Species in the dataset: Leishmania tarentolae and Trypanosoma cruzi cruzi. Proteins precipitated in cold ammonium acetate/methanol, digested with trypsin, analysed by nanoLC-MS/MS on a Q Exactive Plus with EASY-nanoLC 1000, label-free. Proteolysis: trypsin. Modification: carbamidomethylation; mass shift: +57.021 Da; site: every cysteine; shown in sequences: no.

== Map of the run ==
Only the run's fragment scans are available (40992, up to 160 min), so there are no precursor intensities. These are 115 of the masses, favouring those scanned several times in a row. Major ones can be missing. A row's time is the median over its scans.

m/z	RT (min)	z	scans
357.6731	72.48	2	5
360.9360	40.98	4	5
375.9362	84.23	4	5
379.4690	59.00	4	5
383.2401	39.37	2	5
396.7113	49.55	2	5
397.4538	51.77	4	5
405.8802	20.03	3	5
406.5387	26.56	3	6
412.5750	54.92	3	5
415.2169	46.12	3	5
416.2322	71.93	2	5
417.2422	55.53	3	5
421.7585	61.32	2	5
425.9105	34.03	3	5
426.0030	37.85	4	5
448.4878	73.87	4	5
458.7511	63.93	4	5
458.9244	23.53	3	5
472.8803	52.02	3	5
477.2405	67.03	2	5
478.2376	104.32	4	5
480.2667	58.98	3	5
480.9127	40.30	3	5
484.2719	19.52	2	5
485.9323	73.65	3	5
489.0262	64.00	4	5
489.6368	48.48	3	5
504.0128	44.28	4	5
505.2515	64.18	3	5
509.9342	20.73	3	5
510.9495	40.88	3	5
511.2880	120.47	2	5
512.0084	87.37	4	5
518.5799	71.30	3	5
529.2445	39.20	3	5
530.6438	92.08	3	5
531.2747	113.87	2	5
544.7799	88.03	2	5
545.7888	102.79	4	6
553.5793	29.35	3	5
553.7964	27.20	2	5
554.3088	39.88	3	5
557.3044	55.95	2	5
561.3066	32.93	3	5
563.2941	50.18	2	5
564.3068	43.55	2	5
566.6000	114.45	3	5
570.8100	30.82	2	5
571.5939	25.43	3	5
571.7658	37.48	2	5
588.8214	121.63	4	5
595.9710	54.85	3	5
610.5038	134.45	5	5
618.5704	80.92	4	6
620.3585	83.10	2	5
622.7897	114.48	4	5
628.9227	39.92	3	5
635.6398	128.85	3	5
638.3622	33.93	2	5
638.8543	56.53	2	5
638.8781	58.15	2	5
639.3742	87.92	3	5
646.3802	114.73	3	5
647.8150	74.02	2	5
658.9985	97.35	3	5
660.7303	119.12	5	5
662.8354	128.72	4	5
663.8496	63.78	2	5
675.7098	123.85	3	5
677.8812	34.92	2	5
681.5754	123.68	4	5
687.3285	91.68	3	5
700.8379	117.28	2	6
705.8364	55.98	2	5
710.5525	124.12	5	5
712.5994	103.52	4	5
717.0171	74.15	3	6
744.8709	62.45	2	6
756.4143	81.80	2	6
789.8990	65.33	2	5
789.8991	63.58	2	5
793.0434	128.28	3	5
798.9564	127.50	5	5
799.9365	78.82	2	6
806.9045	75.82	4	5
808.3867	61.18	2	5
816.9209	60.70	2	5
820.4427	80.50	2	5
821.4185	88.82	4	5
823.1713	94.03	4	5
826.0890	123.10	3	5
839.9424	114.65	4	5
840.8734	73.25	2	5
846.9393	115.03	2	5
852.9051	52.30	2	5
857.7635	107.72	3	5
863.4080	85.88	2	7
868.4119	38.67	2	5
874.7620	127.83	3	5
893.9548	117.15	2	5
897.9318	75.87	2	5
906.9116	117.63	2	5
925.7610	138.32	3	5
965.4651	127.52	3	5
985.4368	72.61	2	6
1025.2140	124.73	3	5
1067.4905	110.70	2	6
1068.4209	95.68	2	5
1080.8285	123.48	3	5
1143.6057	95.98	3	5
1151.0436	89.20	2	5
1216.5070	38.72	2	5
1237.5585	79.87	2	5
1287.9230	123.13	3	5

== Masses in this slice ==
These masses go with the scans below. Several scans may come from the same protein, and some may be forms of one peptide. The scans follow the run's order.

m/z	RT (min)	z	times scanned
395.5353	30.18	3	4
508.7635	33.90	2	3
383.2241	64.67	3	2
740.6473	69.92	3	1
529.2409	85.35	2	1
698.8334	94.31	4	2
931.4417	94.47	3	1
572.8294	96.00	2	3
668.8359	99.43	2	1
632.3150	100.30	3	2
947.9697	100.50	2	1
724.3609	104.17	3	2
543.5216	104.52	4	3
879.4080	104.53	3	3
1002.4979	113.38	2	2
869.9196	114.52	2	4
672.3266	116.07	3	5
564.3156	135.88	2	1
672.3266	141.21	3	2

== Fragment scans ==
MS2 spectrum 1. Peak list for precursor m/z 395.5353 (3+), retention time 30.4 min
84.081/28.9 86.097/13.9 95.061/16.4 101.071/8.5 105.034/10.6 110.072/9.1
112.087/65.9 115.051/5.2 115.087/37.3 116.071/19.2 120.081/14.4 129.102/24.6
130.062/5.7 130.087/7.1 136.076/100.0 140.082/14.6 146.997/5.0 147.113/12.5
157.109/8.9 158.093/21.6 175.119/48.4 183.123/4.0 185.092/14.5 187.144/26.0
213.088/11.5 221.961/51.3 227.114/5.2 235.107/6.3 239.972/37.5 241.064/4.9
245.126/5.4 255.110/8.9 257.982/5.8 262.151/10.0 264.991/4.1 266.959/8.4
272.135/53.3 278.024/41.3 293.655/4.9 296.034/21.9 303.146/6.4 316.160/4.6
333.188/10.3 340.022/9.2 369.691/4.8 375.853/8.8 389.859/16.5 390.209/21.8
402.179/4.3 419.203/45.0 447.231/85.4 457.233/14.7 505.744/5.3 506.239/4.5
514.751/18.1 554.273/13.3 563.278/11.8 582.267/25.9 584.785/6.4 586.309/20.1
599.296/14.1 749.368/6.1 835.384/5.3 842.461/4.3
Ranking: {"RDFYRGGASR": "very high"}
Peak labels:
84.081/28.9[?] 86.097/13.9[?] 95.061/16.4[?] 101.071/8.5[?] 105.034/10.6[?] 110.072/9.1[?]
112.087/65.9[immonium R-17] 115.051/5.2[GG internal] 115.087/37.3[?] 116.071/19.2[?] 120.081/14.4[immonium F] 129.102/24.6[?]
130.062/5.7[?] 130.087/7.1[?] 136.076/100.0[immonium Y] 140.082/14.6[?] 146.997/5.0[?] 147.113/12.5[?]
157.109/8.9[y1-18] 158.093/21.6[y1-17] 175.119/48.4[y1] 183.123/4.0[?] 185.092/14.5[?] 187.144/26.0[?]
213.088/11.5[?] 221.961/51.3[?] 227.114/5.2[?] 235.107/6.3[?] 239.972/37.5[?] 241.064/4.9[?]
245.126/5.4[y2-17] 255.110/8.9[b2-17] 257.982/5.8[?] 262.151/10.0[y2] 264.991/4.1[?] 266.959/8.4[?]
272.135/53.3[b2] 278.024/41.3[?] 293.655/4.9[y6-17^2] 296.034/21.9[?] 303.146/6.4[?] 316.160/4.6[y3-17]
333.188/10.3[y3] 340.022/9.2[?] 369.691/4.8[b5^2] 375.853/8.8[?] 389.859/16.5[precursor-17^3] 390.209/21.8[y4]
402.179/4.3[b3-17] 419.203/45.0[b3] 447.231/85.4[y5] 457.233/14.7[y8^2] 505.744/5.3[b9^2] 506.239/4.5[y9-17^2]
514.751/18.1[y9^2] 554.273/13.3[a4] 563.278/11.8[?] 582.267/25.9[b4] 584.785/6.4[?] 586.309/20.1[y6-17]
599.296/14.1[?] 749.368/6.1[y7-17] 835.384/5.3[b7-17] 842.461/4.3[?]

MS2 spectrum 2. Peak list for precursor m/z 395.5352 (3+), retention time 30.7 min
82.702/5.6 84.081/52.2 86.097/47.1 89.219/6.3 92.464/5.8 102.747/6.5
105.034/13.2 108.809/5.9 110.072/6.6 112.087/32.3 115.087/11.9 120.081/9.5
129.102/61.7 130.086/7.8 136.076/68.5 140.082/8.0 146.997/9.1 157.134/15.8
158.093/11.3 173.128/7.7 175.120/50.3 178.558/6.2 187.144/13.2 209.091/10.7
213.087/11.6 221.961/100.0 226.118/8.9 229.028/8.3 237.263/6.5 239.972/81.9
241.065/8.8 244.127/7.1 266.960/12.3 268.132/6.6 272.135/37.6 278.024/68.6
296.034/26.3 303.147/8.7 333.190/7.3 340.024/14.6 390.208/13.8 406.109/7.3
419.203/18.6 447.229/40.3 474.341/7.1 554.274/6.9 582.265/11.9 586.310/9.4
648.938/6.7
The same precursor as scan 1 and at about the same time. Recurring here: scan 1's b2, b3, b4, y1, y3, y4 and y5.
Ranking: {"RDFYRGGASR": "very high"}
Peak labels:
82.702/5.6[?] 84.081/52.2[?] 86.097/47.1[?] 89.219/6.3[?] 92.464/5.8[?] 102.747/6.5[?]
105.034/13.2[?] 108.809/5.9[?] 110.072/6.6[?] 112.087/32.3[immonium R-17] 115.087/11.9[?] 120.081/9.5[immonium F]
129.102/61.7[?] 130.086/7.8[?] 136.076/68.5[immonium Y] 140.082/8.0[?] 146.997/9.1[?] 157.134/15.8[?]
158.093/11.3[y1-17] 173.128/7.7[?] 175.120/50.3[y1] 178.558/6.2[?] 187.144/13.2[?] 209.091/10.7[?]
213.087/11.6[?] 221.961/100.0[?] 226.118/8.9[?] 229.028/8.3[?] 237.263/6.5[?] 239.972/81.9[?]
241.065/8.8[?] 244.127/7.1[?] 266.960/12.3[?] 268.132/6.6[?] 272.135/37.6[b2] 278.024/68.6[?]
296.034/26.3[?] 303.147/8.7[?] 333.190/7.3[y3] 340.024/14.6[?] 390.208/13.8[y4] 406.109/7.3[?]
419.203/18.6[b3] 447.229/40.3[y5] 474.341/7.1[?] 554.274/6.9[a4] 582.265/11.9[b4] 586.310/9.4[y6-17]
648.938/6.7[?]

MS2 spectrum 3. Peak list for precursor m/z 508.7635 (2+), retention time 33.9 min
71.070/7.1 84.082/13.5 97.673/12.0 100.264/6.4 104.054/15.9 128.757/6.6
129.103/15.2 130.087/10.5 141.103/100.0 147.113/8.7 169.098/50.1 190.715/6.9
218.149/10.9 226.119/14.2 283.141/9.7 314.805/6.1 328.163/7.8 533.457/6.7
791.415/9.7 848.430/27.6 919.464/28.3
Ranking: {"PAGGAAATAMAK": "very high"}
Peak labels:
71.070/7.1[?] 84.082/13.5[immonium K-17] 97.673/12.0[?] 100.264/6.4[?] 104.054/15.9[immonium M] 128.757/6.6[?]
129.103/15.2[y1-18] 130.087/10.5[y1-17] 141.103/100.0[a2] 147.113/8.7[y1] 169.098/50.1[b2] 190.715/6.9[?]
218.149/10.9[y2] 226.119/14.2[b3] 283.141/9.7[b4] 314.805/6.1[?] 328.163/7.8[?] 533.457/6.7[?]
791.415/9.7[y9] 848.430/27.6[y10] 919.464/28.3[y11]

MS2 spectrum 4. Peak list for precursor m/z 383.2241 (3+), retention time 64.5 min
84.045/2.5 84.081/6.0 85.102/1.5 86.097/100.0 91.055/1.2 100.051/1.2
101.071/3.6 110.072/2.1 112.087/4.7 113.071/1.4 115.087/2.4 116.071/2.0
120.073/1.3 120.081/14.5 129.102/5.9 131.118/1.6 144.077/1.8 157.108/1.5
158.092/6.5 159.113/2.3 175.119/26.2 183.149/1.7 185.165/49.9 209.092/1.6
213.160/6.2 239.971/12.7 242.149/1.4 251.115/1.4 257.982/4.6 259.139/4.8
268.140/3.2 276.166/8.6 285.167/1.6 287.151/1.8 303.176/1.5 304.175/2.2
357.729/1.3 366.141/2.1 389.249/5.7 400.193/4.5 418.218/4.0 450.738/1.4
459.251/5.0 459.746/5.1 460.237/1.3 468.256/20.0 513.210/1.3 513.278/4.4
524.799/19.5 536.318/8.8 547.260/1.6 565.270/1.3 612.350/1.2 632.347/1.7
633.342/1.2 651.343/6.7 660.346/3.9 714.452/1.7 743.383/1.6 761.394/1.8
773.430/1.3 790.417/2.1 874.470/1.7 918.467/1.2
Ranking: {"VIQRDFLTR": "very high"}
Peak labels:
84.045/2.5[immonium Q-17] 84.081/6.0[?] 85.102/1.5[?] 86.097/100.0[immonium L/I] 91.055/1.2[?] 100.051/1.2[?]
101.071/3.6[immonium Q] 110.072/2.1[?] 112.087/4.7[immonium R-17] 113.071/1.4[?] 115.087/2.4[?] 116.071/2.0[?]
120.073/1.3[?] 120.081/14.5[immonium F] 129.102/5.9[?] 131.118/1.6[?] 144.077/1.8[?] 157.108/1.5[y1-18]
158.092/6.5[y1-17] 159.113/2.3[?] 175.119/26.2[y1] 183.149/1.7[?] 185.165/49.9[a2] 209.092/1.6[?]
213.160/6.2[b2] 239.971/12.7[?] 242.149/1.4[IQ internal] 251.115/1.4[?] 257.982/4.6[?] 259.139/4.8[y2-17]
268.140/3.2[?] 276.166/8.6[y2] 285.167/1.6[QR internal] 287.151/1.8[?] 303.176/1.5[?] 304.175/2.2[?]
357.729/1.3[?] 366.141/2.1[?] 389.249/5.7[y3] 400.193/4.5[QRD internal] 418.218/4.0[?] 450.738/1.4[?]
459.251/5.0[y7-18^2] 459.746/5.1[y7-17^2] 460.237/1.3[?] 468.256/20.0[y7^2] 513.210/1.3[?] 513.278/4.4[IQRD internal]
524.799/19.5[y8^2] 536.318/8.8[y4] 547.260/1.6[QRDF internal] 565.270/1.3[?] 612.350/1.2[b5] 632.347/1.7[?]
633.342/1.2[y5-18] 651.343/6.7[y5] 660.346/3.9[?] 714.452/1.7[?] 743.383/1.6[?] 761.394/1.8[?]
773.430/1.3[?] 790.417/2.1[y6-17] 874.470/1.7[?] 918.467/1.2[y7-17]

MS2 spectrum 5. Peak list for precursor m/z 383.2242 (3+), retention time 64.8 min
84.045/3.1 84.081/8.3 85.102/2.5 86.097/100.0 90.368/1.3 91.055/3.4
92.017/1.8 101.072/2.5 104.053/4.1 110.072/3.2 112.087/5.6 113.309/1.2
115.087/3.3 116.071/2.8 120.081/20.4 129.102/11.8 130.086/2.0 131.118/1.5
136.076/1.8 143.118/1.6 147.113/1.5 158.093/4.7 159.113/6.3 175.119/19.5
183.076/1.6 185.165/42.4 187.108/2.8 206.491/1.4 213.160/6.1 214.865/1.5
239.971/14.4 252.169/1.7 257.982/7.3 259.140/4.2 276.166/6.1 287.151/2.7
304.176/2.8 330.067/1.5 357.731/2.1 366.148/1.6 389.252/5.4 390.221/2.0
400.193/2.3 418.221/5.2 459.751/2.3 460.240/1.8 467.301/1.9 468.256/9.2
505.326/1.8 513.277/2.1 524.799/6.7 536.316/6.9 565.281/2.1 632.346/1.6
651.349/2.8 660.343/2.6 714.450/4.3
Same precursor as scan 4 and at about the same time. Recurring here: that scan's b2, y1, y2, y3, y4, y5, y7^2 and y8^2.
Ranking: {"VIQRDFLTR": "very high"}
Peak labels:
84.045/3.1[immonium Q-17] 84.081/8.3[?] 85.102/2.5[?] 86.097/100.0[immonium L/I] 90.368/1.3[?] 91.055/3.4[?]
92.017/1.8[?] 101.072/2.5[immonium Q] 104.053/4.1[?] 110.072/3.2[?] 112.087/5.6[immonium R-17] 113.309/1.2[?]
115.087/3.3[?] 116.071/2.8[?] 120.081/20.4[immonium F] 129.102/11.8[?] 130.086/2.0[?] 131.118/1.5[?]
136.076/1.8[?] 143.118/1.6[?] 147.113/1.5[?] 158.093/4.7[y1-17] 159.113/6.3[?] 175.119/19.5[y1]
183.076/1.6[?] 185.165/42.4[a2] 187.108/2.8[?] 206.491/1.4[?] 213.160/6.1[b2] 214.865/1.5[?]
239.971/14.4[?] 252.169/1.7[?] 257.982/7.3[?] 259.140/4.2[y2-17] 276.166/6.1[y2] 287.151/2.7[?]
304.176/2.8[?] 330.067/1.5[?] 357.731/2.1[?] 366.148/1.6[?] 389.252/5.4[y3] 390.221/2.0[?]
400.193/2.3[QRD internal] 418.221/5.2[?] 459.751/2.3[?] 460.240/1.8[?] 467.301/1.9[?] 468.256/9.2[y7^2]
505.326/1.8[?] 513.277/2.1[IQRD internal] 524.799/6.7[y8^2] 536.316/6.9[y4] 565.281/2.1[?] 632.346/1.6[?]
651.349/2.8[y5] 660.343/2.6[?] 714.450/4.3[?]

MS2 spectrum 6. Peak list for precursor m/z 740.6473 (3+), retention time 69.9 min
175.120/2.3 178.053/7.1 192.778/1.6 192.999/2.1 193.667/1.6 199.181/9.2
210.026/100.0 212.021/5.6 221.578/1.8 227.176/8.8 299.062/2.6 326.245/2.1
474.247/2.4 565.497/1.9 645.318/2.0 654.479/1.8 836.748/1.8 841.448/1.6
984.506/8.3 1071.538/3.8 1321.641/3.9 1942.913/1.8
Ranking: no peptide assigned

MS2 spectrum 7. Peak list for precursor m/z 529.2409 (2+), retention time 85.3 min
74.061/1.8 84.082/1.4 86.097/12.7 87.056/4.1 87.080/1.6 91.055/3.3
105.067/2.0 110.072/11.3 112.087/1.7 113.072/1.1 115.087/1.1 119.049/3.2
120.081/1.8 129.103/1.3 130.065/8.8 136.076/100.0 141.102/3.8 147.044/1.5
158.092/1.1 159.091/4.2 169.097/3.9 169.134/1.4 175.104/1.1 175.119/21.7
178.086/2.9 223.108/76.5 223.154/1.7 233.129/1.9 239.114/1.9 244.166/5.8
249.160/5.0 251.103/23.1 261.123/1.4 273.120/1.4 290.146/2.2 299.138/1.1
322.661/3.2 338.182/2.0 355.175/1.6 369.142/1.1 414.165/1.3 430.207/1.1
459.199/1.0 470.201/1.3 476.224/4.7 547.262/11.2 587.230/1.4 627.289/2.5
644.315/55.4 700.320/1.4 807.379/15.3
Ranking: {"SYYPAWDR": "very high"}
Peak labels:
74.061/1.8[?] 84.082/1.4[?] 86.097/12.7[?] 87.056/4.1[?] 87.080/1.6[?] 91.055/3.3[?]
105.067/2.0[?] 110.072/11.3[?] 112.087/1.7[immonium R-17] 113.072/1.1[?] 115.087/1.1[?] 119.049/3.2[?]
120.081/1.8[?] 129.103/1.3[?] 130.065/8.8[?] 136.076/100.0[immonium Y] 141.102/3.8[PA-28 internal] 147.044/1.5[?]
158.092/1.1[y1-17] 159.091/4.2[immonium W] 169.097/3.9[PA internal] 169.134/1.4[?] 175.104/1.1[?] 175.119/21.7[y1]
178.086/2.9[?] 223.108/76.5[a2] 223.154/1.7[?] 233.129/1.9[YP-28 internal] 239.114/1.9[?] 244.166/5.8[?]
249.160/5.0[?] 251.103/23.1[b2] 261.123/1.4[YP internal] 273.120/1.4[y2-17] 290.146/2.2[y2] 299.138/1.1[?]
322.661/3.2[y5^2] 338.182/2.0[?] 355.175/1.6[PAW internal] 369.142/1.1[?] 414.165/1.3[b3] 430.207/1.1[?]
459.199/1.0[y3-17] 470.201/1.3[PAWD internal] 476.224/4.7[y3] 547.262/11.2[y4] 587.230/1.4[?] 627.289/2.5[y5-17]
644.315/55.4[y5] 700.320/1.4[?] 807.379/15.3[y6]

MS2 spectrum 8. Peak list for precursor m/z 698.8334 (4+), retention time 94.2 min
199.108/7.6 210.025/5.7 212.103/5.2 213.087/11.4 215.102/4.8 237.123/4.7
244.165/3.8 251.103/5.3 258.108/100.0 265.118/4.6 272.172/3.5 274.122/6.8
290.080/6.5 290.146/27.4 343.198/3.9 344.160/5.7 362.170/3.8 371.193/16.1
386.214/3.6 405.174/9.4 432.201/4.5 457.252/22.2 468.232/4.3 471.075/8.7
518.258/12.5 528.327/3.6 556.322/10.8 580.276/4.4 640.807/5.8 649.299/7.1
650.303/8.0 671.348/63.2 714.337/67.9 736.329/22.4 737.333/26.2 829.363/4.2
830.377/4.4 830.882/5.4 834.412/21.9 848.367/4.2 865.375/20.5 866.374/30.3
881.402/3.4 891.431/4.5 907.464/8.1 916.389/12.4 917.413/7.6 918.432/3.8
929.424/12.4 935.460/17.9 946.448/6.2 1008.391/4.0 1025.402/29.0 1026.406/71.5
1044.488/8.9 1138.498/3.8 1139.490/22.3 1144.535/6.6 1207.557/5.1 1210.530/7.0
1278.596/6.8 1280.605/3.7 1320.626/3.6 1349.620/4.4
Ranking: {"RSAAAVDYTPTYFAAYKSDPGQCPR": "very high"}
Peak labels:
199.108/7.6[?] 210.025/5.7[?] 212.103/5.2[?] 213.087/11.4[?] 215.102/4.8[?] 237.123/4.7[?]
244.165/3.8[?] 251.103/5.3[?] 258.108/100.0[?] 265.118/4.6[?] 272.172/3.5[y2] 274.122/6.8[?]
290.080/6.5[?] 290.146/27.4[?] 343.198/3.9[?] 344.160/5.7[YTP-18 internal] 362.170/3.8[YTP internal] 371.193/16.1[?]
386.214/3.6[b4] 405.174/9.4[?] 432.201/4.5[y3] 457.252/22.2[b5] 468.232/4.3[b9^2] 471.075/8.7[?]
518.258/12.5[?] 528.327/3.6[a6] 556.322/10.8[b6] 580.276/4.4[PTYFA internal] 640.807/5.8[?] 649.299/7.1[?]
650.303/8.0[?] 671.348/63.2[b7] 714.337/67.9[y6] 736.329/22.4[?] 737.333/26.2[?] 829.363/4.2[y7]
830.377/4.4[y14^2] 830.882/5.4[y14^2 iso1] 834.412/21.9[b8] 848.367/4.2[?] 865.375/20.5[?] 866.374/30.3[?]
881.402/3.4[?] 891.431/4.5[?] 907.464/8.1[a9] 916.389/12.4[y8] 917.413/7.6[?] 918.432/3.8[b9-17]
929.424/12.4[y16^2] 935.460/17.9[b9] 946.448/6.2[?] 1008.391/4.0[?] 1025.402/29.0[?] 1026.406/71.5[?]
1044.488/8.9[y9] 1138.498/3.8[?] 1139.490/22.3[?] 1144.535/6.6[?] 1207.557/5.1[y10] 1210.530/7.0[?]
1278.596/6.8[y11] 1280.605/3.7[?] 1320.626/3.6[?] 1349.620/4.4[y12]
Probable second peptide in the scan: DAALCESMLDDR (2+, m/z 698.30): 258.108 b3, 290.146 y2, 371.193 b4, 405.174 y3, 518.258 y4, 649.299 y5, 736.329 y6, 865.375 y7, 1025.402 y8

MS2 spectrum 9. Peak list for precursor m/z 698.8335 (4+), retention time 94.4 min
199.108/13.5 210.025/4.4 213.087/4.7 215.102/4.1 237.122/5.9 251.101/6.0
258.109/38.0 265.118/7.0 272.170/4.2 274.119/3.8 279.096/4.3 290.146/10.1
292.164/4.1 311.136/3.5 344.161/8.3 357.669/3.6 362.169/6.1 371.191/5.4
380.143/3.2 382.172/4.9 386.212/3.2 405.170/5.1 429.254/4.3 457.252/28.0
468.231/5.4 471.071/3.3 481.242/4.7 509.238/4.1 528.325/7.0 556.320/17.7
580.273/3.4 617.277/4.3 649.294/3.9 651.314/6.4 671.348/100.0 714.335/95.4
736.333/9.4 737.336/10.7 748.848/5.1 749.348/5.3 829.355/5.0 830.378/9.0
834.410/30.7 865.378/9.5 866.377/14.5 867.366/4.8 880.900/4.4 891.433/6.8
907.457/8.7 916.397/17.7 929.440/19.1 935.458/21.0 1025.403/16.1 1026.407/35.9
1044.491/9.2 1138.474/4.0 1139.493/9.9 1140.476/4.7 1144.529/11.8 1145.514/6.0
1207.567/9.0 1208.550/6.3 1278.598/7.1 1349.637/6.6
The same precursor as scan 8 and at about the same time. Recurring here: that scan's y7, y8, y9, y10, y11, y12, y14^2 and y16^2.
Ranking: {"RSAAAVDYTPTYFAAYKSDPGQCPR": "very high"}
Peak labels:
199.108/13.5[TP internal] 210.025/4.4[?] 213.087/4.7[DP internal] 215.102/4.1[VD internal] 237.122/5.9[YT-28 internal] 251.101/6.0[DY-28 internal]
258.109/38.0[?] 265.118/7.0[YT internal] 272.170/4.2[y2] 274.119/3.8[?] 279.096/4.3[DY internal] 290.146/10.1[?]
292.164/4.1[YK internal] 311.136/3.5[YF internal] 344.161/8.3[YTP-18 internal] 357.669/3.6[y6^2] 362.169/6.1[YTP internal] 371.191/5.4[?]
380.143/3.2[DYT internal] 382.172/4.9[?] 386.212/3.2[b4] 405.170/5.1[?] 429.254/4.3[a5] 457.252/28.0[b5]
468.231/5.4[b9^2] 471.071/3.3[?] 481.242/4.7[?] 509.238/4.1[PTYF internal] 528.325/7.0[a6] 556.320/17.7[b6]
580.273/3.4[PTYFA internal] 617.277/4.3[y5] 649.294/3.9[?] 651.314/6.4[PTYFAA internal] 671.348/100.0[b7] 714.335/95.4[y6]
736.333/9.4[?] 737.336/10.7[?] 748.848/5.1[y13^2] 749.348/5.3[b14-17^2] 829.355/5.0[y7] 830.378/9.0[y14^2]
834.410/30.7[b8] 865.378/9.5[?] 866.377/14.5[?] 867.366/4.8[?] 880.900/4.4[y15^2] 891.433/6.8[?]
907.457/8.7[a9] 916.397/17.7[y8] 929.440/19.1[y16^2] 935.458/21.0[b9] 1025.403/16.1[?] 1026.407/35.9[?]
1044.491/9.2[y9] 1138.474/4.0[?] 1139.493/9.9[?] 1140.476/4.7[?] 1144.529/11.8[?] 1145.514/6.0[?]
1207.567/9.0[y10] 1208.550/6.3[?] 1278.598/7.1[y11] 1349.637/6.6[y12]
Probable second peptide in the scan: DAALCESMLDDR (2+, m/z 698.30): 258.109 b3, 290.146 y2, 371.191 b4, 405.170 y3, 649.294 y5, 736.333 y6, 865.378 y7, 1025.403 y8

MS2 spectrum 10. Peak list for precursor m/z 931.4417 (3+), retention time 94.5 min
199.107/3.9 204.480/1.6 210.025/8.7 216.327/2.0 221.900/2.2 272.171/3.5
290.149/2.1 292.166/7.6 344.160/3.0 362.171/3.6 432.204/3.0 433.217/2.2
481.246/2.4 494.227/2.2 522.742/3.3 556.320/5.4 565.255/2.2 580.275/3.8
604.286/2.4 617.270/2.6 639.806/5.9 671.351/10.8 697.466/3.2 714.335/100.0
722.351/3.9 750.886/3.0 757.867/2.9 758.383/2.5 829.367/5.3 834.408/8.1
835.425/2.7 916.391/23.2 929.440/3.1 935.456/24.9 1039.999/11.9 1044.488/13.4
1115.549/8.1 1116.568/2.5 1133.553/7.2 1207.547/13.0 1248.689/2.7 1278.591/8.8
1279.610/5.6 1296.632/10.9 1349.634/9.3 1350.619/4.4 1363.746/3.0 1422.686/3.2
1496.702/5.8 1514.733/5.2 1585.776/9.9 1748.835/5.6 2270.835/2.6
The same neutral mass as scan 8, at another charge and at about the same time. Recurring here: that scan's y6, y7, y8, y9, y10, y11, y12 and y16^2.
Ranking: {"RSAAAVDYTPTYFAAYKSDPGQCPR": "very high"}
Peak labels:
199.107/3.9[TP internal] 204.480/1.6[?] 210.025/8.7[?] 216.327/2.0[?] 221.900/2.2[?] 272.171/3.5[y2]
290.149/2.1[FAA internal] 292.166/7.6[YK internal] 344.160/3.0[YTP-18 internal] 362.171/3.6[YTP internal] 432.204/3.0[y3] 433.217/2.2[?]
481.246/2.4[?] 494.227/2.2[YKSD internal] 522.742/3.3[y9^2] 556.320/5.4[b6] 565.255/2.2[?] 580.275/3.8[PTYFA internal]
604.286/2.4[y10^2] 617.270/2.6[?] 639.806/5.9[y11^2] 671.351/10.8[b7] 697.466/3.2[?] 714.335/100.0[y6]
722.351/3.9[b13^2] 750.886/3.0[?] 757.867/2.9[b14^2] 758.383/2.5[?] 829.367/5.3[y7] 834.408/8.1[b8]
835.425/2.7[?] 916.391/23.2[y8] 929.440/3.1[y16^2] 935.456/24.9[b9] 1039.999/11.9[b19^2] 1044.488/13.4[y9]
1115.549/8.1[b11-18] 1116.568/2.5[?] 1133.553/7.2[b11] 1207.547/13.0[y10] 1248.689/2.7[?] 1278.591/8.8[y11]
1279.610/5.6[b12-17] 1296.632/10.9[b12] 1349.634/9.3[y12] 1350.619/4.4[?] 1363.746/3.0[?] 1422.686/3.2[?]
1496.702/5.8[y13] 1514.733/5.2[b14] 1585.776/9.9[b15] 1748.835/5.6[b16] 2270.835/2.6[?]

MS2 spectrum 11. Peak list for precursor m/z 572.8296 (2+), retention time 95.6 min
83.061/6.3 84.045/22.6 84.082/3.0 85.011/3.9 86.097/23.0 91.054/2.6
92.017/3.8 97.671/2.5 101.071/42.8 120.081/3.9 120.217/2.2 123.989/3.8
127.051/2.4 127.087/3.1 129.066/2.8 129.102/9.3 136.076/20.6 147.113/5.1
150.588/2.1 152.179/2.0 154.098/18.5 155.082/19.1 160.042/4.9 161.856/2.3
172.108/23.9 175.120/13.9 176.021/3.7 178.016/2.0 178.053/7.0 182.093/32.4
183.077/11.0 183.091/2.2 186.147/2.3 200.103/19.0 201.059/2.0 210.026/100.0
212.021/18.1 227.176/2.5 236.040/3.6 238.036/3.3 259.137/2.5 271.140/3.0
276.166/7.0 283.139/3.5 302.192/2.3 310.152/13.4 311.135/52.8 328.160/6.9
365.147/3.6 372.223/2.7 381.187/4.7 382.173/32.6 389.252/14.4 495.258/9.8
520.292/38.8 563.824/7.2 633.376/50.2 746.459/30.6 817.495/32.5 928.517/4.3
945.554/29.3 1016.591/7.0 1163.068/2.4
Ranking: {"QAQALIMLTR": "very high"}
Peak labels:
83.061/6.3[?] 84.045/22.6[immonium Q-17] 84.082/3.0[?] 85.011/3.9[?] 86.097/23.0[immonium L/I] 91.054/2.6[?]
92.017/3.8[?] 97.671/2.5[?] 101.071/42.8[a1] 120.081/3.9[?] 120.217/2.2[?] 123.989/3.8[?]
127.051/2.4[?] 127.087/3.1[?] 129.066/2.8[?] 129.102/9.3[?] 136.076/20.6[?] 147.113/5.1[?]
150.588/2.1[?] 152.179/2.0[?] 154.098/18.5[?] 155.082/19.1[?] 160.042/4.9[?] 161.856/2.3[?]
172.108/23.9[a2] 175.120/13.9[y1] 176.021/3.7[?] 178.016/2.0[?] 178.053/7.0[?] 182.093/32.4[b2-18]
183.077/11.0[b2-17] 183.091/2.2[?] 186.147/2.3[?] 200.103/19.0[b2] 201.059/2.0[?] 210.026/100.0[?]
212.021/18.1[?] 227.176/2.5[LI internal] 236.040/3.6[?] 238.036/3.3[?] 259.137/2.5[y2-17] 271.140/3.0[AQA internal]
276.166/7.0[y2] 283.139/3.5[?] 302.192/2.3[?] 310.152/13.4[b3-18] 311.135/52.8[b3-17] 328.160/6.9[b3]
365.147/3.6[?] 372.223/2.7[y3-17] 381.187/4.7[b4-18] 382.173/32.6[b4-17] 389.252/14.4[y3] 495.258/9.8[b5-17]
520.292/38.8[y4] 563.824/7.2[precursor-18^2] 633.376/50.2[y5] 746.459/30.6[y6] 817.495/32.5[y7] 928.517/4.3[?]
945.554/29.3[y8] 1016.591/7.0[y9] 1163.068/2.4[?]

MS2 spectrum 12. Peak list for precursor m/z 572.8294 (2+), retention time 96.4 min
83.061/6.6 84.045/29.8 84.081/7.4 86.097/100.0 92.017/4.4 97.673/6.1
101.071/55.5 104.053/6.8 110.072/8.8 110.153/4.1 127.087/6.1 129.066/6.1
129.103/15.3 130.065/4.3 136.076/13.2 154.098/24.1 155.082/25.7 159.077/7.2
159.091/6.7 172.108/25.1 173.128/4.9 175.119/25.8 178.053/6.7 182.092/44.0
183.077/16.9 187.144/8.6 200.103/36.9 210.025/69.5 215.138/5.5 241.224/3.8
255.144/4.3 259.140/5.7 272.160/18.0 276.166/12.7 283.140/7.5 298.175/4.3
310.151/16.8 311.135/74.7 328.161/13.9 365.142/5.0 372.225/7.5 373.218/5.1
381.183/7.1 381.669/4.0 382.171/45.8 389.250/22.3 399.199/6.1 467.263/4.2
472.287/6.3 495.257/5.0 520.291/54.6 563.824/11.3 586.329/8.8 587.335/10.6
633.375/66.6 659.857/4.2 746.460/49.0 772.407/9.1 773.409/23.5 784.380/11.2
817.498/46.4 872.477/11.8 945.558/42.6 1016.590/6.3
Same precursor as scan 11. The peaks in common include scan 11's y2, y3, y4, y5, y6, y7, y8 and y9.
Ranking: {"QAQALIMLTR": "very high"}
Peak labels:
83.061/6.6[?] 84.045/29.8[immonium Q-17] 84.081/7.4[?] 86.097/100.0[immonium L/I] 92.017/4.4[?] 97.673/6.1[?]
101.071/55.5[a1] 104.053/6.8[immonium M] 110.072/8.8[?] 110.153/4.1[?] 127.087/6.1[?] 129.066/6.1[?]
129.103/15.3[?] 130.065/4.3[?] 136.076/13.2[?] 154.098/24.1[?] 155.082/25.7[?] 159.077/7.2[?]
159.091/6.7[?] 172.108/25.1[a2] 173.128/4.9[?] 175.119/25.8[y1] 178.053/6.7[?] 182.092/44.0[b2-18]
183.077/16.9[b2-17] 187.144/8.6[LT-28 internal] 200.103/36.9[b2] 210.025/69.5[?] 215.138/5.5[LT internal] 241.224/3.8[?]
255.144/4.3[?] 259.140/5.7[y2-17] 272.160/18.0[?] 276.166/12.7[y2] 283.140/7.5[?] 298.175/4.3[?]
310.151/16.8[b3-18] 311.135/74.7[b3-17] 328.161/13.9[b3] 365.142/5.0[?] 372.225/7.5[y3-17] 373.218/5.1[?]
381.183/7.1[?] 381.669/4.0[?] 382.171/45.8[b4-17] 389.250/22.3[y3] 399.199/6.1[b4] 467.263/4.2[?]
472.287/6.3[?] 495.257/5.0[b5-17] 520.291/54.6[y4] 563.824/11.3[precursor-18^2] 586.329/8.8[?] 587.335/10.6[?]
633.375/66.6[y5] 659.857/4.2[?] 746.460/49.0[y6] 772.407/9.1[?] 773.409/23.5[?] 784.380/11.2[?]
817.498/46.4[y7] 872.477/11.8[?] 945.558/42.6[y8] 1016.590/6.3[y9]
Probable second peptide in the scan: TGIVWNVTPR (2+, m/z 571.82): 159.077 b2, 272.160 b3, 373.218 y3, 472.287 y4, 586.329 y5, 772.407 y6

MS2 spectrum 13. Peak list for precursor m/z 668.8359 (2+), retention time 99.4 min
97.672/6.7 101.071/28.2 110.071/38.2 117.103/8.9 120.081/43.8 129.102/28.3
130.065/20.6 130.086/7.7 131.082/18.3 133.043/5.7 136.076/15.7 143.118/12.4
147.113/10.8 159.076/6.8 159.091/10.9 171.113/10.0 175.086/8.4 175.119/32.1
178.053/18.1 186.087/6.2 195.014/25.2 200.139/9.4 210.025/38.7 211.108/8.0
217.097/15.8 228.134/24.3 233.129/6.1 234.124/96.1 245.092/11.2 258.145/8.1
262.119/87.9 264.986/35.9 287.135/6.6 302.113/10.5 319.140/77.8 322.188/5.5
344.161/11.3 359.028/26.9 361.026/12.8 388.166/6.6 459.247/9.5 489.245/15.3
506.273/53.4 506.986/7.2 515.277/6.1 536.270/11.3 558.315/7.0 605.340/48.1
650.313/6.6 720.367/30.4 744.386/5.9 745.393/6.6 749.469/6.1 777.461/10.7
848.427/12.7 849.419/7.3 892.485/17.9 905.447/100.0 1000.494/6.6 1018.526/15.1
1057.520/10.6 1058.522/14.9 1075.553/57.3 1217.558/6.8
Ranking: {"NFGIGQDVPYAR": "very high"}
Peak labels:
97.672/6.7[?] 101.071/28.2[immonium Q] 110.071/38.2[?] 117.103/8.9[?] 120.081/43.8[immonium F] 129.102/28.3[?]
130.065/20.6[?] 130.086/7.7[?] 131.082/18.3[?] 133.043/5.7[?] 136.076/15.7[immonium Y] 143.118/12.4[GI-28 internal]
147.113/10.8[?] 159.076/6.8[?] 159.091/10.9[?] 171.113/10.0[GI internal] 175.086/8.4[?] 175.119/32.1[y1]
178.053/18.1[?] 186.087/6.2[GQ internal] 195.014/25.2[?] 200.139/9.4[?] 210.025/38.7[?] 211.108/8.0[?]
217.097/15.8[?] 228.134/24.3[GIG internal] 233.129/6.1[?] 234.124/96.1[a2] 245.092/11.2[b2-17] 258.145/8.1[?]
262.119/87.9[b2] 264.986/35.9[?] 287.135/6.6[?] 302.113/10.5[b3-17] 319.140/77.8[b3] 322.188/5.5[?]
344.161/11.3[?] 359.028/26.9[?] 361.026/12.8[?] 388.166/6.6[?] 459.247/9.5[?] 489.245/15.3[b5]
506.273/53.4[y4] 506.986/7.2[?] 515.277/6.1[?] 536.270/11.3[?] 558.315/7.0[?] 605.340/48.1[y5]
650.313/6.6[?] 720.367/30.4[y6] 744.386/5.9[?] 745.393/6.6[?] 749.469/6.1[?] 777.461/10.7[?]
848.427/12.7[y7] 849.419/7.3[?] 892.485/17.9[?] 905.447/100.0[y8] 1000.494/6.6[?] 1018.526/15.1[y9]
1057.520/10.6[?] 1058.522/14.9[y10-17] 1075.553/57.3[y10] 1217.558/6.8[?]

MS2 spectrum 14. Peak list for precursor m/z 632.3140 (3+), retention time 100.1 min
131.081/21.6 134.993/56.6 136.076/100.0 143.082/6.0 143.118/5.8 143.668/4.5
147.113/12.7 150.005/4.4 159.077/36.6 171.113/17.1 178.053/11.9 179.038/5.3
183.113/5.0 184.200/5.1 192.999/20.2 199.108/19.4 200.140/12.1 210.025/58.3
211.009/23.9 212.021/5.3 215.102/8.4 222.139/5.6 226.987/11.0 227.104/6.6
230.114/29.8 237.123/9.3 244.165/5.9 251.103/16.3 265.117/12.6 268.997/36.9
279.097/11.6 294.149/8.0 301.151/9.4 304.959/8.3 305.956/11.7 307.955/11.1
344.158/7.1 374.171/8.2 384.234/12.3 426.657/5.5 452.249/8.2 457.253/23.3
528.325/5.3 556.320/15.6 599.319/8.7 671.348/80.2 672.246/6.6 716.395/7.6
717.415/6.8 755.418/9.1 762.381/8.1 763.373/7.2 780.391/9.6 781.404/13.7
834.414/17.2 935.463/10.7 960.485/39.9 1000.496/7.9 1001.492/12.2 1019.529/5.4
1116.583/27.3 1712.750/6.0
Compared with scan 10, this peptide measures about 897.38 Da lighter. The peaks in common include that scan's b6, b7, b8 and b9. Shifted by that mass: scan 10's y12 to 452.249 (y4 here), y13 to 599.319 (y5 here).
Ranking: {"RSAAAVDYTPTYFAAYK": "very high"}
Peak labels:
131.081/21.6[?] 134.993/56.6[?] 136.076/100.0[immonium Y] 143.082/6.0[?] 143.118/5.8[?] 143.668/4.5[?]
147.113/12.7[y1] 150.005/4.4[?] 159.077/36.6[?] 171.113/17.1[?] 178.053/11.9[?] 179.038/5.3[?]
183.113/5.0[?] 184.200/5.1[?] 192.999/20.2[?] 199.108/19.4[?] 200.140/12.1[?] 210.025/58.3[?]
211.009/23.9[?] 212.021/5.3[?] 215.102/8.4[?] 222.139/5.6[?] 226.987/11.0[?] 227.104/6.6[?]
230.114/29.8[SAA internal] 237.123/9.3[?] 244.165/5.9[?] 251.103/16.3[?] 265.117/12.6[?] 268.997/36.9[?]
279.097/11.6[?] 294.149/8.0[?] 301.151/9.4[SAAA internal] 304.959/8.3[?] 305.956/11.7[?] 307.955/11.1[?]
344.158/7.1[?] 374.171/8.2[?] 384.234/12.3[?] 426.657/5.5[?] 452.249/8.2[y4] 457.253/23.3[b5]
528.325/5.3[a6] 556.320/15.6[b6] 599.319/8.7[y5] 671.348/80.2[b7] 672.246/6.6[?] 716.395/7.6[?]
717.415/6.8[?] 755.418/9.1[?] 762.381/8.1[y6] 763.373/7.2[?] 780.391/9.6[?] 781.404/13.7[?]
834.414/17.2[b8] 935.463/10.7[b9] 960.485/39.9[y8] 1000.496/7.9[?] 1001.492/12.2[?] 1019.529/5.4[?]
1116.583/27.3[?] 1712.750/6.0[?]

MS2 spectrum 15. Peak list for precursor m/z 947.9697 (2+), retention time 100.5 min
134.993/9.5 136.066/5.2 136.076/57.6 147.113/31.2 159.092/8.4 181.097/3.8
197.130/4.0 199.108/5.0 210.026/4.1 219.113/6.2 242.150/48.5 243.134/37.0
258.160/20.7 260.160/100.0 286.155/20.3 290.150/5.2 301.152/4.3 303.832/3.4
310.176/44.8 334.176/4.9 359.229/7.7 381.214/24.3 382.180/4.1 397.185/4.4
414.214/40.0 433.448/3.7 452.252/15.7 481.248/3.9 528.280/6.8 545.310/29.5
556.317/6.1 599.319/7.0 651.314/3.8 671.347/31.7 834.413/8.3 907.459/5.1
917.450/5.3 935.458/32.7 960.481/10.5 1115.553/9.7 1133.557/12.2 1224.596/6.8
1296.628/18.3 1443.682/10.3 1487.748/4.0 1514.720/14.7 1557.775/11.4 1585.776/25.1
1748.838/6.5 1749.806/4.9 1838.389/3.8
The same neutral mass as scan 14, at another charge and at about the same time. The peaks in common include scan 14's b6, b7, b8, b9, y1, y4, y5 and y8.
Ranking: {"RSAAAVDYTPTYFAAYK": "very high"}
Peak labels:
134.993/9.5[?] 136.066/5.2[?] 136.076/57.6[immonium Y] 147.113/31.2[y1] 159.092/8.4[?] 181.097/3.8[TP-18 internal]
197.130/4.0[?] 199.108/5.0[TP internal] 210.026/4.1[?] 219.113/6.2[FA internal] 242.150/48.5[AAV internal] 243.134/37.0[?]
258.160/20.7[?] 260.160/100.0[?] 286.155/20.3[?] 290.150/5.2[FAA internal] 301.152/4.3[SAAA internal] 303.832/3.4[?]
310.176/44.8[y2] 334.176/4.9[?] 359.229/7.7[?] 381.214/24.3[y3] 382.180/4.1[?] 397.185/4.4[?]
414.214/40.0[?] 433.448/3.7[?] 452.252/15.7[y4] 481.248/3.9[?] 528.280/6.8[?] 545.310/29.5[?]
556.317/6.1[b6] 599.319/7.0[y5] 651.314/3.8[PTYFAA internal] 671.347/31.7[b7] 834.413/8.3[b8] 907.459/5.1[a9]
917.450/5.3[b9-18] 935.458/32.7[b9] 960.481/10.5[y8] 1115.553/9.7[b11-18] 1133.557/12.2[b11] 1224.596/6.8[y10]
1296.628/18.3[b12] 1443.682/10.3[b13] 1487.748/4.0[?] 1514.720/14.7[b14] 1557.775/11.4[a15] 1585.776/25.1[b15]
1748.838/6.5[b16] 1749.806/4.9[?] 1838.389/3.8[?]

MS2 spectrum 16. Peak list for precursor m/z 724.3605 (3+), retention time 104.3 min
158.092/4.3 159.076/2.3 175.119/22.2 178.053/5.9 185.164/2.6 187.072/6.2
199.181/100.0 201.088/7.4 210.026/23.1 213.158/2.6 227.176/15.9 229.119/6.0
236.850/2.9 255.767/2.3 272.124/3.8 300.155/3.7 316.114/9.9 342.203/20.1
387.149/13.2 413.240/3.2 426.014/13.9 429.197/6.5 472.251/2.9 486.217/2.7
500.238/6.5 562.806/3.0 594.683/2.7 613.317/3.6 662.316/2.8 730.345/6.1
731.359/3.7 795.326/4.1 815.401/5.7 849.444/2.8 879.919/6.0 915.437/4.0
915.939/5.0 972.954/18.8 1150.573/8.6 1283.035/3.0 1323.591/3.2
Ranking: {"LIDAEAVHGDEQAFWSARR": "very high"}
Peak labels:
158.092/4.3[y1-17] 159.076/2.3[SA internal] 175.119/22.2[y1] 178.053/5.9[?] 185.164/2.6[?] 187.072/6.2[DA internal]
199.181/100.0[a2] 201.088/7.4[AE internal] 210.026/23.1[?] 213.158/2.6[?] 227.176/15.9[b2] 229.119/6.0[ID internal]
236.850/2.9[?] 255.767/2.3[?] 272.124/3.8[AEA internal] 300.155/3.7[IDA internal] 316.114/9.9[DAE internal] 342.203/20.1[b3]
387.149/13.2[DAEA internal] 413.240/3.2[b4] 426.014/13.9[?] 429.197/6.5[IDAE internal] 472.251/2.9[?] 486.217/2.7[?]
500.238/6.5[?] 562.806/3.0[?] 594.683/2.7[?] 613.317/3.6[b6] 662.316/2.8[?] 730.345/6.1[y12^2]
731.359/3.7[?] 795.326/4.1[?] 815.401/5.7[y14^2] 849.444/2.8[b8] 879.919/6.0[y15^2] 915.437/4.0[y16^2]
915.939/5.0[y16^2 iso1] 972.954/18.8[y17^2] 1150.573/8.6[y9] 1283.035/3.0[?] 1323.591/3.2[?]

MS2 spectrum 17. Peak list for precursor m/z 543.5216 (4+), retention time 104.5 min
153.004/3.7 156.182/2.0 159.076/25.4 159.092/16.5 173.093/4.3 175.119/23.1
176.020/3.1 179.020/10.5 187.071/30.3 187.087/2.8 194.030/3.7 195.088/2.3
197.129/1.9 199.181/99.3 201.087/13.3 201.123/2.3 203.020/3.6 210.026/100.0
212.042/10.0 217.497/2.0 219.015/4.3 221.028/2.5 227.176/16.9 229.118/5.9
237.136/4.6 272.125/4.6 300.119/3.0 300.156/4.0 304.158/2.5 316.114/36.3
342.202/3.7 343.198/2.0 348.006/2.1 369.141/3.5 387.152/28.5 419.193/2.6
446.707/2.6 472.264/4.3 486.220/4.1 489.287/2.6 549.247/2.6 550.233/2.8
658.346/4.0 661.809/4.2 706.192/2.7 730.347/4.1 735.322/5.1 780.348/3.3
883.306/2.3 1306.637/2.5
The same neutral mass as scan 16, in a different charge state and at about the same time. The peaks in common include that scan's b2, b3, y1 and y12^2.
Ranking: {"LIDAEAVHGDEQAFWSARR": "high"}
Peak labels:
153.004/3.7[?] 156.182/2.0[?] 159.076/25.4[?] 159.092/16.5[immonium W] 173.093/4.3[?] 175.119/23.1[y1]
176.020/3.1[?] 179.020/10.5[?] 187.071/30.3[?] 187.087/2.8[?] 194.030/3.7[?] 195.088/2.3[?]
197.129/1.9[?] 199.181/99.3[a2] 201.087/13.3[?] 201.123/2.3[?] 203.020/3.6[?] 210.026/100.0[?]
212.042/10.0[?] 217.497/2.0[?] 219.015/4.3[?] 221.028/2.5[?] 227.176/16.9[b2] 229.118/5.9[?]
237.136/4.6[?] 272.125/4.6[AEA internal] 300.119/3.0[?] 300.156/4.0[IDA internal] 304.158/2.5[?] 316.114/36.3[DAE internal]
342.202/3.7[b3] 343.198/2.0[?] 348.006/2.1[?] 369.141/3.5[?] 387.152/28.5[DAEA internal] 419.193/2.6[?]
446.707/2.6[?] 472.264/4.3[y4-17] 486.220/4.1[?] 489.287/2.6[y4] 549.247/2.6[?] 550.233/2.8[?]
658.346/4.0[y5-17] 661.809/4.2[y11^2] 706.192/2.7[?] 730.347/4.1[y12^2] 735.322/5.1[?] 780.348/3.3[?]
883.306/2.3[?] 1306.637/2.5[?]

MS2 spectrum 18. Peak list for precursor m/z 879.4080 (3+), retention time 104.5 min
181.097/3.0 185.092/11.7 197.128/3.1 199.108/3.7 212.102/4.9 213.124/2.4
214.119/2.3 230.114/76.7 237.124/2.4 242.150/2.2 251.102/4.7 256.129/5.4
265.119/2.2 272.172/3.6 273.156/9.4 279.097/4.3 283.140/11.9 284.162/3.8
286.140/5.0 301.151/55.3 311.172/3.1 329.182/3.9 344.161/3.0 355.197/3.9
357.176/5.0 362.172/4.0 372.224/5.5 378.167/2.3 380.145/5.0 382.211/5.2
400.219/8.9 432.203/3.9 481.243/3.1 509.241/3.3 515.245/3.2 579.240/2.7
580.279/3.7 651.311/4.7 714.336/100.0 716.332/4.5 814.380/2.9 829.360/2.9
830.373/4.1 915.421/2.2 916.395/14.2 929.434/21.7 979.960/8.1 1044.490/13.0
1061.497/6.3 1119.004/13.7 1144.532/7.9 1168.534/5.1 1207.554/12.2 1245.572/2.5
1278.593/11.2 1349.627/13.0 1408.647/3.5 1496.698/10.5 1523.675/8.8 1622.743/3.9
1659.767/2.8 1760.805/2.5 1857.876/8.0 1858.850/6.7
Compared with scan 10, this peptide measures about 156.10 Da lighter. The peaks in common include that scan's y7, y8, y9, y10, y11, y12, y13 and y16^2. Moved by the same mass: scan 10's b6 to 400.219 (b5 here), b7 to 515.245 (b6 here).
Ranking: {"SAAAVDYTPTYFAAYKSDPGQCPR": "very high"}
Peak labels:
181.097/3.0[TP-18 internal] 185.092/11.7[?] 197.128/3.1[?] 199.108/3.7[TP internal] 212.102/4.9[b3-18] 213.124/2.4[?]
214.119/2.3[AAA internal] 230.114/76.7[b3] 237.124/2.4[YT-28 internal] 242.150/2.2[AAV internal] 251.102/4.7[DY-28 internal] 256.129/5.4[?]
265.119/2.2[YT internal] 272.172/3.6[y2] 273.156/9.4[a4] 279.097/4.3[DY internal] 283.140/11.9[b4-18] 284.162/3.8[?]
286.140/5.0[AVD internal] 301.151/55.3[b4] 311.172/3.1[?] 329.182/3.9[?] 344.161/3.0[YTP-18 internal] 355.197/3.9[?]
357.176/5.0[AAVD internal] 362.172/4.0[YTP internal] 372.224/5.5[a5] 378.167/2.3[VDY internal] 380.145/5.0[DYT internal] 382.211/5.2[b5-18]
400.219/8.9[b5] 432.203/3.9[y3] 481.243/3.1[?] 509.241/3.3[PTYF internal] 515.245/3.2[b6] 579.240/2.7[?]
580.279/3.7[PTYFA internal] 651.311/4.7[PTYFAA internal] 714.336/100.0[y6] 716.332/4.5[?] 814.380/2.9[?] 829.360/2.9[y7]
830.373/4.1[?] 915.421/2.2[?] 916.395/14.2[y8] 929.434/21.7[y16^2] 979.960/8.1[y17^2] 1044.490/13.0[y9]
1061.497/6.3[y18^2] 1119.004/13.7[y19^2] 1144.532/7.9[?] 1168.534/5.1[y20^2] 1207.554/12.2[y10] 1245.572/2.5[?]
1278.593/11.2[y11] 1349.627/13.0[y12] 1408.647/3.5[?] 1496.698/10.5[y13] 1523.675/8.8[?] 1622.743/3.9[?]
1659.767/2.8[y14] 1760.805/2.5[y15] 1857.876/8.0[?] 1858.850/6.7[?]

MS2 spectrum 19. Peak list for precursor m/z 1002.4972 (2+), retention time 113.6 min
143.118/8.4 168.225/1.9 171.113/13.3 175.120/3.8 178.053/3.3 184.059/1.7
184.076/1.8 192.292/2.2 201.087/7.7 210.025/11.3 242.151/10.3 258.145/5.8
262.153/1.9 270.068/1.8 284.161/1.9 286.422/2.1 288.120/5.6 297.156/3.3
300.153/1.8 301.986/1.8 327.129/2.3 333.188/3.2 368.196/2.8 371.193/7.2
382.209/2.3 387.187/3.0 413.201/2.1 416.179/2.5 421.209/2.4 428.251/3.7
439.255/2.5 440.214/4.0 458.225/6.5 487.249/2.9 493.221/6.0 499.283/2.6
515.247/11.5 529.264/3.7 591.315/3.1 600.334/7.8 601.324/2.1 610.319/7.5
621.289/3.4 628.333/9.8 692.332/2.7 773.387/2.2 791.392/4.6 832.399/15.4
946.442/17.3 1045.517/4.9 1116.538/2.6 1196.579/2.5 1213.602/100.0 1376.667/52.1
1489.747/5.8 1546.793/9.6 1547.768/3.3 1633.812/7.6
Ranking: {"AVAESGIYPAVNPLECASR": "very high"}
Peak labels:
143.118/8.4[a2] 168.225/1.9[?] 171.113/13.3[b2] 175.120/3.8[y1] 178.053/3.3[?] 184.059/1.7[?]
184.076/1.8[?] 192.292/2.2[?] 201.087/7.7[AE internal] 210.025/11.3[?] 242.151/10.3[b3] 258.145/5.8[SGI internal]
262.153/1.9[y2] 270.068/1.8[?] 284.161/1.9[?] 286.422/2.1[?] 288.120/5.6[AES internal] 297.156/3.3[?]
300.153/1.8[VAE internal] 301.986/1.8[?] 327.129/2.3[?] 333.188/3.2[y3] 368.196/2.8[?] 371.193/7.2[b4]
382.209/2.3[PAVN internal] 387.187/3.0[VAES internal] 413.201/2.1[?] 416.179/2.5[?] 421.209/2.4[SGIY internal] 428.251/3.7[?]
439.255/2.5[?] 440.214/4.0[b5-18] 458.225/6.5[b5] 487.249/2.9[a6] 493.221/6.0[y4] 499.283/2.6[?]
515.247/11.5[b6] 529.264/3.7[?] 591.315/3.1[?] 600.334/7.8[a7] 601.324/2.1[?] 610.319/7.5[b7-18]
621.289/3.4[?] 628.333/9.8[b7] 692.332/2.7[?] 773.387/2.2[b8-18] 791.392/4.6[b8] 832.399/15.4[y7]
946.442/17.3[y8] 1045.517/4.9[y9] 1116.538/2.6[y10] 1196.579/2.5[y11-17] 1213.602/100.0[y11] 1376.667/52.1[y12]
1489.747/5.8[y13] 1546.793/9.6[?] 1547.768/3.3[?] 1633.812/7.6[y15]

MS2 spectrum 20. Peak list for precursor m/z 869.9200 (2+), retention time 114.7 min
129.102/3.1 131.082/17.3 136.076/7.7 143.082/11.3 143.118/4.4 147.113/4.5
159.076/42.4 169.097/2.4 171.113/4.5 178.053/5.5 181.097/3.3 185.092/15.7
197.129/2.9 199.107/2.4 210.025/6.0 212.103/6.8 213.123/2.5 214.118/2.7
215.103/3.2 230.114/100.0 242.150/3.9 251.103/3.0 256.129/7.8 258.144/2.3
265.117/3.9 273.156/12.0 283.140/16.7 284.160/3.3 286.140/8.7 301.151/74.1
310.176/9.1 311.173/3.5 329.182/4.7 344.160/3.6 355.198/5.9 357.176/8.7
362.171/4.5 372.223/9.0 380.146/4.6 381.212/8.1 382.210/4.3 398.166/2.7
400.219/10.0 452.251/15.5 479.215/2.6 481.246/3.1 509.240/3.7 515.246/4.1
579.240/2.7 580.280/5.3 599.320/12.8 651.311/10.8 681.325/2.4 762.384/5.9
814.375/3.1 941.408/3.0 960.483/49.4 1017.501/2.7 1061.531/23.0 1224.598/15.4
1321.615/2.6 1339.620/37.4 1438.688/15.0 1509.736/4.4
Relative to scan 14, the neutral mass is about 156.09 Da lighter. Recurring here: scan 14's y1, y4, y5, y6 and y8. Shifted by that mass: that scan's b5 to 301.151 (b4 here), b6 to 400.219 (b5 here), b7 to 515.246 (b6 here).
Ranking: {"SAAAVDYTPTYFAAYK": "very high"}
Peak labels:
129.102/3.1[y1-18] 131.082/17.3[a2] 136.076/7.7[immonium Y] 143.082/11.3[AA internal] 143.118/4.4[AV-28 internal] 147.113/4.5[y1]
159.076/42.4[b2] 169.097/2.4[?] 171.113/4.5[AV internal] 178.053/5.5[?] 181.097/3.3[TP-18 internal] 185.092/15.7[?]
197.129/2.9[?] 199.107/2.4[TP internal] 210.025/6.0[?] 212.103/6.8[b3-18] 213.123/2.5[?] 214.118/2.7[AAA internal]
215.103/3.2[VD internal] 230.114/100.0[b3] 242.150/3.9[AAV internal] 251.103/3.0[?] 256.129/7.8[?] 258.144/2.3[?]
265.117/3.9[YT internal] 273.156/12.0[a4] 283.140/16.7[b4-18] 284.160/3.3[?] 286.140/8.7[AVD internal] 301.151/74.1[b4]
310.176/9.1[y2] 311.173/3.5[?] 329.182/4.7[?] 344.160/3.6[YTP-18 internal] 355.198/5.9[?] 357.176/8.7[AAVD internal]
362.171/4.5[YTP internal] 372.223/9.0[a5] 380.146/4.6[DYT internal] 381.212/8.1[y3] 382.210/4.3[b5-18] 398.166/2.7[?]
400.219/10.0[b5] 452.251/15.5[y4] 479.215/2.6[VDYT internal] 481.246/3.1[?] 509.240/3.7[PTYF internal] 515.246/4.1[b6]
579.240/2.7[?] 580.280/5.3[PTYFA internal] 599.320/12.8[y5] 651.311/10.8[PTYFAA internal] 681.325/2.4[?] 762.384/5.9[y6]
814.375/3.1[?] 941.408/3.0[?] 960.483/49.4[y8] 1017.501/2.7[?] 1061.531/23.0[y9] 1224.598/15.4[y10]
1321.615/2.6[y11-18] 1339.620/37.4[y11] 1438.688/15.0[y12] 1509.736/4.4[y13]

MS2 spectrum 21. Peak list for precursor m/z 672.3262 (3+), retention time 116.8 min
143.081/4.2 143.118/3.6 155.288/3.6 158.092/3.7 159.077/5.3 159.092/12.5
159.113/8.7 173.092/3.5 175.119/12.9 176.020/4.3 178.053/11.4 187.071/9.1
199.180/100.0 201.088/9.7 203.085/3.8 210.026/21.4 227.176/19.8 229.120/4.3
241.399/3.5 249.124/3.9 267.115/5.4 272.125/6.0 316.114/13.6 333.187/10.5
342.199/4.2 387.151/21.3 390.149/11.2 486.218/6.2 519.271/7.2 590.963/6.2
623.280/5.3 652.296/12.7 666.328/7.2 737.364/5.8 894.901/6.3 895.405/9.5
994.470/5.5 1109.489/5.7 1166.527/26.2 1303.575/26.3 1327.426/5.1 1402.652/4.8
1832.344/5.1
Against scan 17, the neutral mass is about 156.10 Da lighter. Shared peaks include that scan's b2, b3 and y1. Moved by the same mass, divided by the ion's charge: that scan's y4 to 333.187 (y3 here), y12^2 to 652.296 (y11^2 here).
Ranking: {"LIDAEAVHGDEQAFWSAR": "very high"}
Peak labels:
143.081/4.2[?] 143.118/3.6[?] 155.288/3.6[?] 158.092/3.7[y1-17] 159.077/5.3[SA internal] 159.092/12.5[immonium W]
159.113/8.7[?] 173.092/3.5[AE-28 internal] 175.119/12.9[y1] 176.020/4.3[?] 178.053/11.4[?] 187.071/9.1[DA internal]
199.180/100.0[a2] 201.088/9.7[AE internal] 203.085/3.8[?] 210.026/21.4[?] 227.176/19.8[b2] 229.120/4.3[ID internal]
241.399/3.5[?] 249.124/3.9[?] 267.115/5.4[?] 272.125/6.0[AEA internal] 316.114/13.6[DAE internal] 333.187/10.5[y3]
342.199/4.2[b3] 387.151/21.3[DAEA internal] 390.149/11.2[?] 486.218/6.2[?] 519.271/7.2[y4] 590.963/6.2[?]
623.280/5.3[?] 652.296/12.7[y11^2] 666.328/7.2[y5] 737.364/5.8[y6] 894.901/6.3[y16^2] 895.405/9.5[y16^2 iso1]
994.470/5.5[y8] 1109.489/5.7[y9] 1166.527/26.2[y10] 1303.575/26.3[y11] 1327.426/5.1[?] 1402.652/4.8[y12]
1832.344/5.1[?]

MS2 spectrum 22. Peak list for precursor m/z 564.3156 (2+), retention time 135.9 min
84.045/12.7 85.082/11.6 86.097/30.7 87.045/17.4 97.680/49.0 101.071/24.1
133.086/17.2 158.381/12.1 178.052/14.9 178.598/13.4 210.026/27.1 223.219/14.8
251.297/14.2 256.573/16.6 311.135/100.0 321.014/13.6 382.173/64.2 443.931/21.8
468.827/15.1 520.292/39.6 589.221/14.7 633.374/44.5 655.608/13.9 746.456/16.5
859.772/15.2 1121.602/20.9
Relative to scan 12, the neutral mass is about 17.03 Da lighter. The peaks in common include scan 12's y4, y5 and y6. Moved by the same mass: scan 12's b3 to 311.135, b4 to 382.173.
Ranking: {"[Gln->pyro-Glu]-QAQALIMLTR": "high"}
Peak labels:
84.045/12.7[a1] 85.082/11.6[?] 86.097/30.7[immonium L/I] 87.045/17.4[?] 97.680/49.0[?] 101.071/24.1[immonium Q]
133.086/17.2[?] 158.381/12.1[?] 178.052/14.9[?] 178.598/13.4[?] 210.026/27.1[?] 223.219/14.8[?]
251.297/14.2[?] 256.573/16.6[?] 311.135/100.0[b3] 321.014/13.6[?] 382.173/64.2[b4] 443.931/21.8[?]
468.827/15.1[?] 520.292/39.6[y4] 589.221/14.7[?] 633.374/44.5[y5] 655.608/13.9[?] 746.456/16.5[y6]
859.772/15.2[?] 1121.602/20.9[?]

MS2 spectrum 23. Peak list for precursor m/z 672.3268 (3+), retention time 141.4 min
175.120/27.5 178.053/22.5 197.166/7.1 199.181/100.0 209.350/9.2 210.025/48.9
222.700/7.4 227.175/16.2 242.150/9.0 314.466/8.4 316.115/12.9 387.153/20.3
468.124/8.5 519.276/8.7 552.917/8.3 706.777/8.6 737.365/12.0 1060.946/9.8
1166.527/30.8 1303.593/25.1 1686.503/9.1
The same precursor as scan 21, but 25 min later. The peaks in common include scan 21's b2, y1, y4, y6, y10 and y11.
Ranking: {"LIDAEAVHGDEQAFWSAR": "high"}
Peak labels:
175.120/27.5[y1] 178.053/22.5[?] 197.166/7.1[?] 199.181/100.0[a2] 209.350/9.2[?] 210.025/48.9[?]
222.700/7.4[?] 227.175/16.2[b2] 242.150/9.0[?] 314.466/8.4[?] 316.115/12.9[DAE internal] 387.153/20.3[DAEA internal]
468.124/8.5[?] 519.276/8.7[y4] 552.917/8.3[?] 706.777/8.6[?] 737.365/12.0[y6] 1060.946/9.8[?]
1166.527/30.8[y10] 1303.593/25.1[y11] 1686.503/9.1[?]

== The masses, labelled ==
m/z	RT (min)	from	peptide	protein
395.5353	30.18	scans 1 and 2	RDFYRGGASR	Uncharacterized protein (A0A640KB24)
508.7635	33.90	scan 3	PAGGAAATAMAK	Uncharacterized protein (A0A640KB24)
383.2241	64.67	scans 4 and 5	VIQRDFLTR	Uncharacterized protein (A0A640KB24)
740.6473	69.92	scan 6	unknown	-
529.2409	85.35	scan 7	SYYPAWDR	Uncharacterized protein (A0A640KB24)
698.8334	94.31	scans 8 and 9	RSAAAVDYTPTYFAAYKSDPGQCPR	Uncharacterized protein (A0A640KB24)
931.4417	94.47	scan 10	RSAAAVDYTPTYFAAYKSDPGQCPR	Uncharacterized protein (A0A640KB24)
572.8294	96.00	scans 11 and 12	QAQALIMLTR	Uncharacterized protein (A0A640KB24)
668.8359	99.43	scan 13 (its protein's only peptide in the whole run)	NFGIGQDVPYAR	60S ribosomal protein L7a (A0A640KAA6) (rests on one peptide)
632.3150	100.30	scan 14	RSAAAVDYTPTYFAAYK	Uncharacterized protein (A0A640KB24)
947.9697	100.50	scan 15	RSAAAVDYTPTYFAAYK	Uncharacterized protein (A0A640KB24)
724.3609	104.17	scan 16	LIDAEAVHGDEQAFWSARR	Uncharacterized protein (A0A640KB24)
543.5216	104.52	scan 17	LIDAEAVHGDEQAFWSARR	Uncharacterized protein (A0A640KB24)
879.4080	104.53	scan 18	SAAAVDYTPTYFAAYKSDPGQCPR	Uncharacterized protein (A0A640KB24)
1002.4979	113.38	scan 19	AVAESGIYPAVNPLECASR	ATP synthase subunit beta (A0A2V2WKF5)
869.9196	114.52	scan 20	SAAAVDYTPTYFAAYK	Uncharacterized protein (A0A640KB24)
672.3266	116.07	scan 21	LIDAEAVHGDEQAFWSAR	Uncharacterized protein (A0A640KB24)
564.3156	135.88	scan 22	[Gln->pyro-Glu]-QAQALIMLTR	Uncharacterized protein (A0A640KB24)
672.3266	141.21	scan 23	LIDAEAVHGDEQAFWSAR	Uncharacterized protein (A0A640KB24)

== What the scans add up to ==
- Scans 1, 2, 3, 4, 5, 7, 8, 9, 10, 11, 12, 14, 15, 16, 17, 18, 20, 21, 22 and 23: 11 peptides of Uncharacterized protein (LtaPh_0807300, A0A640KB24). These scans cover residues 33-44, 55-63 and 72-142 of its 235 residues.